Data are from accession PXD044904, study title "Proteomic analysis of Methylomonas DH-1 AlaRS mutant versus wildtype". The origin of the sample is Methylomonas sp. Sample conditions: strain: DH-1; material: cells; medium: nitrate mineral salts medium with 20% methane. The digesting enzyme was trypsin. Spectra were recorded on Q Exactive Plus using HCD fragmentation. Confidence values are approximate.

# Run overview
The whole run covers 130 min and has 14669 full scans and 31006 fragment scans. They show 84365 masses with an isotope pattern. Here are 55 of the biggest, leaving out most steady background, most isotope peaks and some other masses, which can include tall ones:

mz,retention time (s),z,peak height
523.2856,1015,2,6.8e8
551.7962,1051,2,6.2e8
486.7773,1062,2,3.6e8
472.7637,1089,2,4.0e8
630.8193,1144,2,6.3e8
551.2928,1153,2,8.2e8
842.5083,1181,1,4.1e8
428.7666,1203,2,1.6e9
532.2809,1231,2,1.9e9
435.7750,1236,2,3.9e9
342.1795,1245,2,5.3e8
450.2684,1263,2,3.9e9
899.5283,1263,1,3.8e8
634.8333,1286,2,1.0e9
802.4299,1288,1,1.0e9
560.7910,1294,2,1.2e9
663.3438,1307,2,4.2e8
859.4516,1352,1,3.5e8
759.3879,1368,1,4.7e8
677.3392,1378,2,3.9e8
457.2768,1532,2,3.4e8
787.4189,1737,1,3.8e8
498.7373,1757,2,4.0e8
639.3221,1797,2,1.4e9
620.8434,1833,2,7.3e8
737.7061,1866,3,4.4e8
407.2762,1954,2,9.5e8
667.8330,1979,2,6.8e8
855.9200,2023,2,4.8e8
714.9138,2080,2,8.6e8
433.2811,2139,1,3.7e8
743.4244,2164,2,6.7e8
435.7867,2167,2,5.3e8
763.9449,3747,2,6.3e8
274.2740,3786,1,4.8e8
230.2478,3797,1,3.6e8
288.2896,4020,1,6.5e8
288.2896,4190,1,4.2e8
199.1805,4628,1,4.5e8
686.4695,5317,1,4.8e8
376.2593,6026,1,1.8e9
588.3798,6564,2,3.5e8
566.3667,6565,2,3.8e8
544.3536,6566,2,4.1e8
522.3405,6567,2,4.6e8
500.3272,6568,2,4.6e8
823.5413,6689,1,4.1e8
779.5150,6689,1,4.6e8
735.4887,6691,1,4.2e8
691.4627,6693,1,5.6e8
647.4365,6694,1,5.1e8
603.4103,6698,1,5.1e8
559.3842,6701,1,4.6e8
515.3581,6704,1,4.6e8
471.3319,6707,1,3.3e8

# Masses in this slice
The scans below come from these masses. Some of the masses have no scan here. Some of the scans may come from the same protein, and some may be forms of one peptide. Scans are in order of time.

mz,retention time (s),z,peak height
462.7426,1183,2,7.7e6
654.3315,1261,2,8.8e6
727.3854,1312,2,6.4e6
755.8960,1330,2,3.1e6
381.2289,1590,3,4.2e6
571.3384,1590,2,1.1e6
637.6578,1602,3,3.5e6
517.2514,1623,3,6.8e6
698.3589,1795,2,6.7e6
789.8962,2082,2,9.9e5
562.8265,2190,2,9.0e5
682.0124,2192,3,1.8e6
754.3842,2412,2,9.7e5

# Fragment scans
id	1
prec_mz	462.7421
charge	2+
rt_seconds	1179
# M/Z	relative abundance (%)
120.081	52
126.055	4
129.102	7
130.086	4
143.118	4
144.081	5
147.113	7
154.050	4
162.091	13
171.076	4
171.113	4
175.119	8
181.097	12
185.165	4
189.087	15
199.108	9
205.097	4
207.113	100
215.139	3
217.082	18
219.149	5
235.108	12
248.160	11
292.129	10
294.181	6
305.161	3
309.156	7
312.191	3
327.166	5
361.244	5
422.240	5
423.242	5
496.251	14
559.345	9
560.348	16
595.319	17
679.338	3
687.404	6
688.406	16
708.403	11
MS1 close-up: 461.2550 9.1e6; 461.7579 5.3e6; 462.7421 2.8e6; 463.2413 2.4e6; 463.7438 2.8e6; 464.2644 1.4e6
Likeliest peptide: SEIVSSFR (confidence 99%)
From: PPi-type phosphoenolpyruvate carboxykinase lobe 2 domain-containing protein (A1356_06190, A0AA91DF66, Methylomonas koyamae)
Peak identities:
| m/z | ion |
|---|---|
| 120.08 | imm(F) |
| 175.12 | y1 |
| 189.09 | a2 |
| 217.08 | b2 |
| 305.16 | y2-NH3 |
| 496.25 | y4 |
| 595.32 | y5 |
| 708.40 | y6 |
Further peaks fit a co-eluting peptide: SFGAPTITK [z=2] - y1 147.11, b2 235.11, y2 248.16, b3 292.13, y3 361.24, y5 559.35, y7 687.40

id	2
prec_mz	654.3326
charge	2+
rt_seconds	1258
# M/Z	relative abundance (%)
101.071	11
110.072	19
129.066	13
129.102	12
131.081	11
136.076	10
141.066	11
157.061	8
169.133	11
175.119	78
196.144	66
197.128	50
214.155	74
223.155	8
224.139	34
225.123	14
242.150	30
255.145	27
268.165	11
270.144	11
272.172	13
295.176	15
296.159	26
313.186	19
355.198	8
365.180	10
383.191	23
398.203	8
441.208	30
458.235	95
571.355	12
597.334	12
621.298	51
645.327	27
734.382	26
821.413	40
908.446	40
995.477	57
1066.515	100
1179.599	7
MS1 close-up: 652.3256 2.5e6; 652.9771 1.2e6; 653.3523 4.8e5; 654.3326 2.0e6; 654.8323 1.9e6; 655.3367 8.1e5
Likeliest peptide: QLASSSLYPADR (confidence 99%)
From: PPi-type phosphoenolpyruvate carboxykinase lobe 2 domain-containing protein (A1356_06190, A0AA91DF66, Methylomonas koyamae)
Peak identities:
| m/z | ion |
|---|---|
| 101.07 | a1 |
| 136.08 | imm(Y) |
| 175.12 | y1 |
| 214.16 | a2 |
| 224.14 | b2-H2O |
| 225.12 | b2-NH3 |
| 242.15 | b2 |
| 295.18 | b3-H2O |
| 296.16 | b3-NH3 |
| 313.19 | b3 |
| 383.19 | b4-NH3 |
| 441.21 | y4-NH3 |
| 458.24 | y4 |
| 621.30 | y5 |
| 645.33 | prec-H2O(2+) |
| 734.38 | y6 |
| 821.41 | y7 |
| 908.45 | y8 |
| 995.48 | y9 |
| 1066.52 | y10 |
| 1179.60 | y11 |

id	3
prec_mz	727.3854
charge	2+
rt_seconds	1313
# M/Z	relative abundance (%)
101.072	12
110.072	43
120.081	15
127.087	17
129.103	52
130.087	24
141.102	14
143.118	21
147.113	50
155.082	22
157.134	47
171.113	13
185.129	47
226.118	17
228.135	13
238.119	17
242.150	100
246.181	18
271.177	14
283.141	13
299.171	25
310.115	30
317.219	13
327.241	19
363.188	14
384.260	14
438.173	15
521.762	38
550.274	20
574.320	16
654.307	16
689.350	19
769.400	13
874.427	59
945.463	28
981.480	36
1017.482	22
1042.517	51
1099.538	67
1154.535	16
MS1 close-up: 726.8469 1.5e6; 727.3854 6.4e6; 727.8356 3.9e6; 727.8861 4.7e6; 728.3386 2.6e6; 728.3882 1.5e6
Likeliest peptide: ALGLGPAGQDEQAVK (confidence 99%)
From: PPi-type phosphoenolpyruvate carboxykinase lobe 2 domain-containing protein (A1356_06190, A0AA91DF66, Methylomonas koyamae)
Peak identities:
| m/z | ion |
|---|---|
| 101.07 | imm(Q) |
| 127.09 | GP-CO internal |
| 129.10 | y1-H2O |
| 130.09 | y1-NH3 |
| 143.12 | LG-CO internal |
| 147.11 | y1 |
| 155.08 | GP internal |
| 157.13 | a2 |
| 171.11 | LG internal |
| 185.13 | b2 |
| 226.12 | GPA internal |
| 228.14 | GLG internal |
| 242.15 | b3 |
| 246.18 | y2 |
| 283.14 | GPAG internal |
| 299.17 | QAV internal |
| 317.22 | y3 |
| 521.76 | y10(2+) |
| 550.27 | y11(2+) |
| 574.32 | y5 |
| 689.35 | y6 |
| 874.43 | y8 |
| 945.46 | y9 |
| 1042.52 | y10 |
| 1099.54 | y11 |

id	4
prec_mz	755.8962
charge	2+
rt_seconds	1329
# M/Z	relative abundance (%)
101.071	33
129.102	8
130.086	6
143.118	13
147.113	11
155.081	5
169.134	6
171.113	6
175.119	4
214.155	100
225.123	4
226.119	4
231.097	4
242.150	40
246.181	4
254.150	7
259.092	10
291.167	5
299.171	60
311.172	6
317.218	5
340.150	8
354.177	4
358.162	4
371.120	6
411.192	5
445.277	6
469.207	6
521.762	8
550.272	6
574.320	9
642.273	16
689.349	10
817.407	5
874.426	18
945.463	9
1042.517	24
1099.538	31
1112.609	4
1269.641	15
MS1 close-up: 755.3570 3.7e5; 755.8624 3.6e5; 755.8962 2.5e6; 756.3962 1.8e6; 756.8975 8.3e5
Compared with scan 3, this peptide measures about 57.02 Da heavier. The peaks in common include scan 3's y5, y6, y8, y9, y10, y10(2+), y11 and y11(2+). Moved by the same mass: that scan's b2 to 242.15, b3 to 299.17.
Likeliest peptide: [Carbamidomethyl]-ALGLGPAGQDEQAVK (confidence 65%); or none of these (confidence 35%)
From: PPi-type phosphoenolpyruvate carboxykinase lobe 2 domain-containing protein (A1356_06190, A0AA91DF66, Methylomonas koyamae), if the peptide is right
Peak identities:
| m/z | ion |
|---|---|
| 101.07 | a1 |
| 129.10 | y1-H2O |
| 130.09 | y1-NH3 |
| 143.12 | LG-CO internal |
| 147.11 | y1 |
| 155.08 | GP internal |
| 171.11 | LG internal |
| 214.16 | a2 |
| 226.12 | GPA internal |
| 242.15 | b2 |
| 246.18 | y2 |
| 299.17 | b3 |
| 317.22 | y3 |
| 354.18 | PAGQ internal |
| 445.28 | y4 |
| 469.21 | PAGQD internal |
| 521.76 | y10(2+) |
| 550.27 | y11(2+) |
| 574.32 | y5 |
| 689.35 | y6 |
| 817.41 | y7 |
| 874.43 | y8 |
| 945.46 | y9 |
| 1042.52 | y10 |
| 1099.54 | y11 |
| 1269.64 | y13 |

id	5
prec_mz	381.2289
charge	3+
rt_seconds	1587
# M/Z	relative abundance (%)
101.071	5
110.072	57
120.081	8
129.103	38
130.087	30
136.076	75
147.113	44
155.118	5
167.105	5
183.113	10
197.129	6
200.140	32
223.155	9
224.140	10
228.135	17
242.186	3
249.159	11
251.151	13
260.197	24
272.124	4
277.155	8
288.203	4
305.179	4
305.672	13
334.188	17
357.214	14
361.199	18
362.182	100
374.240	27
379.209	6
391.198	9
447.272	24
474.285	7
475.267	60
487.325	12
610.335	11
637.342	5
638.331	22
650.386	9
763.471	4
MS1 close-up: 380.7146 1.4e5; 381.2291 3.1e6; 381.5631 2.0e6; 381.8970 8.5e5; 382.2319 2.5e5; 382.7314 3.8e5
Likeliest peptide: QLHLYINLK (confidence 99%)
From: PPi-type phosphoenolpyruvate carboxykinase lobe 2 domain-containing protein (A1356_06190, A0AA91DF66, Methylomonas koyamae)
Peak identities:
| m/z | ion |
|---|---|
| 101.07 | a1 |
| 110.07 | imm(H) |
| 129.10 | y1-H2O |
| 130.09 | y1-NH3 |
| 136.08 | imm(Y) |
| 147.11 | y1 |
| 200.14 | IN-CO internal |
| 223.16 | LH-CO internal |
| 224.14 | b2-H2O |
| 228.14 | IN internal |
| 242.19 | y2-H2O |
| 249.16 | LY-CO internal |
| 251.15 | LH internal |
| 260.20 | y2 |
| 277.16 | LY internal |
| 357.21 | y3-NH3 |
| 361.20 | b3-H2O |
| 362.18 | b3-NH3 |
| 374.24 | y3 |
| 379.21 | b3 |
| 391.20 | YIN internal |
| 474.29 | b4-H2O |
| 475.27 | b4-NH3 |
| 487.33 | y4 |
| 637.34 | b5-H2O |
| 638.33 | b5-NH3 |
| 650.39 | y5 |
| 763.47 | y6 |

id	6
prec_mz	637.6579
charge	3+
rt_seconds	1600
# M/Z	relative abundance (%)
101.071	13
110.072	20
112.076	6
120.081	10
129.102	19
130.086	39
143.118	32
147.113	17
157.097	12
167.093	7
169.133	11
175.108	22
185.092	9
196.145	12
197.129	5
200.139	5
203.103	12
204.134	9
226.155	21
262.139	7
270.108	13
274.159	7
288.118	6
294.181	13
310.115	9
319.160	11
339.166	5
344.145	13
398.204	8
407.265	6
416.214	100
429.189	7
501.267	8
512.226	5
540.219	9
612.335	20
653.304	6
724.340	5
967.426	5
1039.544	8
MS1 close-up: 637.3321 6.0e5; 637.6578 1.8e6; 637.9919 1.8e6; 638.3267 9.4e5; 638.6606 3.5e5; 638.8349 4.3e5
Likeliest peptide: TTQGSFHIAEGGLPVPGDK (confidence 90%)
From: PPi-type phosphoenolpyruvate carboxykinase lobe 2 domain-containing protein (A1356_06190, A0AA91DF66, Methylomonas koyamae)
Peak identities:
| m/z | ion |
|---|---|
| 101.07 | imm(Q) |
| 110.07 | imm(H) |
| 120.08 | imm(F) |
| 129.10 | y1-H2O |
| 130.09 | y1-NH3 |
| 147.11 | y1 |
| 169.13 | PV-CO internal |
| 175.11 | a2 |
| 185.09 | b2-H2O |
| 197.13 | PV internal |
| 203.10 | b2 |
| 262.14 | y2 |
| 270.11 | PGD internal |
| 294.18 | PVP internal |
| 319.16 | y3 |
| 398.20 | y4-H2O |
| 407.27 | LPVP internal |
| 416.21 | y4 |
| 429.19 | GSFH internal |
| 612.34 | y6 |
| 1039.54 | y11 |

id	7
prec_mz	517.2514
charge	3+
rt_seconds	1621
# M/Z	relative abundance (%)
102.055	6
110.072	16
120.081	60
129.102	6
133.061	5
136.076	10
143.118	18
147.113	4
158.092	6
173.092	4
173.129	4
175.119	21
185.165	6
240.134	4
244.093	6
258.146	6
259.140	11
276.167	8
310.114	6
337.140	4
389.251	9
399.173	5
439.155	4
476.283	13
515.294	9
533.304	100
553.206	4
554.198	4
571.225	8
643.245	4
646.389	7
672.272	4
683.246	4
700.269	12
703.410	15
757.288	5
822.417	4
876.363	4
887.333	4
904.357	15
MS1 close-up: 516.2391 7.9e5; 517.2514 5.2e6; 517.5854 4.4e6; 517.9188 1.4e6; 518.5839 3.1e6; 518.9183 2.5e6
Likeliest peptide: FNHGDEFGIGSLTR (confidence 99%)
From: PPi-type phosphoenolpyruvate carboxykinase lobe 2 domain-containing protein (A1356_06190, A0AA91DF66, Methylomonas koyamae)
Peak identities:
| m/z | ion |
|---|---|
| 102.06 | imm(E) |
| 110.07 | imm(H) |
| 120.08 | imm(F) |
| 158.09 | y1-NH3 |
| 175.12 | y1 |
| 240.13 | IGS-H2O internal |
| 258.15 | IGS internal |
| 259.14 | y2-NH3 |
| 276.17 | y2 |
| 310.11 | HGD internal |
| 389.25 | y3 |
| 399.17 | b3 |
| 439.16 | HGDE internal |
| 476.28 | y4 |
| 515.29 | y5-H2O |
| 533.30 | y5 |
| 554.20 | b5-NH3 |
| 571.23 | b5 |
| 646.39 | y6 |
| 672.27 | a6 |
| 683.25 | b6-NH3 |
| 700.27 | b6 |
| 703.41 | y7 |
| 876.36 | a8 |
| 887.33 | b8-NH3 |
| 904.36 | b8 |

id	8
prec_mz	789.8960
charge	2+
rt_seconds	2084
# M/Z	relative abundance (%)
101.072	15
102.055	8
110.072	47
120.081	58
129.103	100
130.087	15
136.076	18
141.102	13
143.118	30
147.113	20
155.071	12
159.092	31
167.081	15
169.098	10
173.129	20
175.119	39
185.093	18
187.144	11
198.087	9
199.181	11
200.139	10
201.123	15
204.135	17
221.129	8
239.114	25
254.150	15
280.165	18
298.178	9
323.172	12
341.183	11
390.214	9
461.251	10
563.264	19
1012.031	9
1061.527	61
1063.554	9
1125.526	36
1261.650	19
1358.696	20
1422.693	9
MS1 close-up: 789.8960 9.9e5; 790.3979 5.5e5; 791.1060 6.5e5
Likeliest peptide: [Carbamidomethyl]-VPSLPTM[Oxidation]TFELDR (confidence 40%); or none of these (confidence 60%)
From: PPi-type phosphoenolpyruvate carboxykinase lobe 2 domain-containing protein (A1356_06190, A0AA91DF66, Methylomonas koyamae), if the peptide is right
Peak identities:
| m/z | ion |
|---|---|
| 102.06 | imm(E) |
| 120.08 | imm(F) |
| 129.10 | a1 |
| 175.12 | y1 |
| 254.15 | b2 |
| 280.17 | PSL-H2O internal |
| 298.18 | PSL internal |
| 323.17 | b3-H2O |
| 341.18 | b3 |
| 563.26 | y9(2+) |
| 1061.53 | y9-CH4SO |
| 1125.53 | y9 |
| 1261.65 | y11-CH4SO |
| 1358.70 | y12-CH4SO |
| 1422.69 | y12 |

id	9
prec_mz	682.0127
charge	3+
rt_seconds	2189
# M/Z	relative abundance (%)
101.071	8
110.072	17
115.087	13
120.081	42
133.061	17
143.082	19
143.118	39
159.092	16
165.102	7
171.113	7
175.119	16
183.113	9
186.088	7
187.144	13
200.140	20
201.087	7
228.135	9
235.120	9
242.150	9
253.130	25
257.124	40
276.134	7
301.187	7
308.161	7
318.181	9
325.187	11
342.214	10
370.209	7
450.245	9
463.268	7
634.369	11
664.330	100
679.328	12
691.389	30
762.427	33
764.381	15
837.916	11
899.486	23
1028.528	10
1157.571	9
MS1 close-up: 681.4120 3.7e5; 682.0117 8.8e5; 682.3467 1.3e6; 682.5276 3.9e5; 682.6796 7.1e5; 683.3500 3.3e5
Likeliest peptide: AANLFGLAEEEHAGGALAFR (confidence 99%)
From: PPi-type phosphoenolpyruvate carboxykinase lobe 2 domain-containing protein (A1356_06190, A0AA91DF66, Methylomonas koyamae)
Peak identities:
| m/z | ion |
|---|---|
| 110.07 | imm(H) |
| 115.09 | a2 |
| 120.08 | imm(F) |
| 143.08 | b2 |
| 143.12 | GL-CO internal |
| 171.11 | GL internal |
| 175.12 | y1 |
| 186.09 | AN internal |
| 200.14 | NL-CO internal |
| 201.09 | AE internal |
| 228.14 | NL internal |
| 242.15 | GLA internal |
| 257.12 | b3 |
| 318.18 | LFG internal |
| 342.21 | a4 |
| 370.21 | b4 |
| 450.25 | y9(2+) |
| 634.37 | y6 |
| 679.33 | y13(2+) |
| 691.39 | y7 |
| 762.43 | y8 |
| 764.38 | y15(2+) |
| 837.92 | y16(2+) |
| 899.49 | y9 |
| 1028.53 | y10 |
| 1157.57 | y11 |

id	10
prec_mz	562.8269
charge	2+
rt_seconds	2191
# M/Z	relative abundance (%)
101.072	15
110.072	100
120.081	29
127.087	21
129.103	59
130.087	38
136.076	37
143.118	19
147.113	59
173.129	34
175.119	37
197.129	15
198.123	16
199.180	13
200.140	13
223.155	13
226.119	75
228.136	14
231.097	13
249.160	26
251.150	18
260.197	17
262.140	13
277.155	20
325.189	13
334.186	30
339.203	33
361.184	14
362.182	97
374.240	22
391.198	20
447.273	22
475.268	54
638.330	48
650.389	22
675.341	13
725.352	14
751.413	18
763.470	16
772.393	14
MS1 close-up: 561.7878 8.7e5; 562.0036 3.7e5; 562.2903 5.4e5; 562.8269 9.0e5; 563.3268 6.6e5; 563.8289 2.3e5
Relative to scan 5, the neutral mass is about 17.03 Da lighter. The peaks in common include that scan's y1, y2, y3, y5 and y6. Moved by the same mass: that scan's b3 to 362.18.
Likeliest peptide: [Gln->pyro-Glu]-QLHLYINLK (confidence 99%)
From: PPi-type phosphoenolpyruvate carboxykinase lobe 2 domain-containing protein (A1356_06190, A0AA91DF66, Methylomonas koyamae)
Peak identities:
| m/z | ion |
|---|---|
| 101.07 | imm(Q) |
| 110.07 | imm(H) |
| 129.10 | y1-H2O |
| 130.09 | y1-NH3 |
| 136.08 | imm(Y) |
| 147.11 | y1 |
| 197.13 | a2 |
| 200.14 | IN-CO internal |
| 223.16 | LH-CO internal |
| 228.14 | IN internal |
| 249.16 | LY-CO internal |
| 251.15 | LH internal |
| 260.20 | y2 |
| 277.16 | LY internal |
| 334.19 | a3 |
| 362.18 | b3 |
| 374.24 | y3 |
| 391.20 | YIN internal |
| 447.27 | a4 |
| 475.27 | b4 |
| 638.33 | b5 |
| 650.39 | y5 |
| 751.41 | b6 |
| 763.47 | y6 |

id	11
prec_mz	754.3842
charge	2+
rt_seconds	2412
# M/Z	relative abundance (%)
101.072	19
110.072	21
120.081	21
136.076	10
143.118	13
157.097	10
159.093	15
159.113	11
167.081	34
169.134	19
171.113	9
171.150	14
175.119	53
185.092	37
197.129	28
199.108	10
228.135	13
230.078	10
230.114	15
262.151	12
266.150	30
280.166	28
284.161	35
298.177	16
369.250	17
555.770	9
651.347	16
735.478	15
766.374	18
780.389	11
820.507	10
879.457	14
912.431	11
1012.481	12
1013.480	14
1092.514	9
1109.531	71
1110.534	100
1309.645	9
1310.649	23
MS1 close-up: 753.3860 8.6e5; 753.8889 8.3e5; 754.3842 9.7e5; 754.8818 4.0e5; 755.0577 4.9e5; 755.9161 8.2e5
Likeliest peptide: VPSLPTMTFELDR via the M+2 peak (confidence 90%)
From: PPi-type phosphoenolpyruvate carboxykinase lobe 2 domain-containing protein (A1356_06190, A0AA91DF66, Methylomonas koyamae)
Peak identities:
| m/z | ion |
|---|---|
| 120.08 | imm(F) |
| 169.13 | a2 |
| 175.12 | y1 |
| 197.13 | b2 |
| 266.15 | b3-H2O |
| 280.17 | PSL-H2O internal |
| 284.16 | b3 |
| 298.18 | PSL internal |
| 780.39 | y6 |
| 1012.48 | y8 |
| 1013.48 | y8 M+1 |
| 1092.51 | y9-NH3 |
| 1109.53 | y9 |
| 1110.53 | y9 M+1 |
| 1309.65 | y11 |
| 1310.65 | y11 M+1 |

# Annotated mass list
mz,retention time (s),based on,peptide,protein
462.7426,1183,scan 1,SEIVSSFR,PPi-type phosphoenolpyruvate carboxykinase lobe 2 domain-containing protein (A0AA91DF66)
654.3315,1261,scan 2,QLASSSLYPADR,PPi-type phosphoenolpyruvate carboxykinase lobe 2 domain-containing protein (A0AA91DF66)
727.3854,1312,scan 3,ALGLGPAGQDEQAVK,PPi-type phosphoenolpyruvate carboxykinase lobe 2 domain-containing protein (A0AA91DF66)
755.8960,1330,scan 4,[Carbamidomethyl]-ALGLGPAGQDEQAVK (uncertain),"PPi-type phosphoenolpyruvate carboxykinase lobe 2 domain-containing protein (A0AA91DF66), if the peptide is right"
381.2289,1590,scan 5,QLHLYINLK,PPi-type phosphoenolpyruvate carboxykinase lobe 2 domain-containing protein (A0AA91DF66)
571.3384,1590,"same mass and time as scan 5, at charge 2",QLHLYINLK,PPi-type phosphoenolpyruvate carboxykinase lobe 2 domain-containing protein (A0AA91DF66)
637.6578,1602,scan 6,TTQGSFHIAEGGLPVPGDK,PPi-type phosphoenolpyruvate carboxykinase lobe 2 domain-containing protein (A0AA91DF66)
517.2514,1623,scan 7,FNHGDEFGIGSLTR,PPi-type phosphoenolpyruvate carboxykinase lobe 2 domain-containing protein (A0AA91DF66)
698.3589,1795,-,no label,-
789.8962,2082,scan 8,[Carbamidomethyl]-VPSLPTM[Oxidation]TFELDR (only a guess),"PPi-type phosphoenolpyruvate carboxykinase lobe 2 domain-containing protein (A0AA91DF66), if the peptide is right"
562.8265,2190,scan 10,[Gln->pyro-Glu]-QLHLYINLK,PPi-type phosphoenolpyruvate carboxykinase lobe 2 domain-containing protein (A0AA91DF66)
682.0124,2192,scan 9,AANLFGLAEEEHAGGALAFR,PPi-type phosphoenolpyruvate carboxykinase lobe 2 domain-containing protein (A0AA91DF66)
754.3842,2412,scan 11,VPSLPTMTFELDR via the M+2 peak,PPi-type phosphoenolpyruvate carboxykinase lobe 2 domain-containing protein (A0AA91DF66)

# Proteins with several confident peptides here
- Scans 1, 2, 3, 5, 6, 7, 9, 10 and 11: 8 peptides of PPi-type phosphoenolpyruvate carboxykinase lobe 2 domain-containing protein (A1356_06190, A0AA91DF66, Methylomonas koyamae). These scans cover residues 6-20, 22-30, 64-75, 93-105, 123-130, 145-163, 351-370 and 372-385 of its 1158 residues. Scans 4 and 8 may belong here too.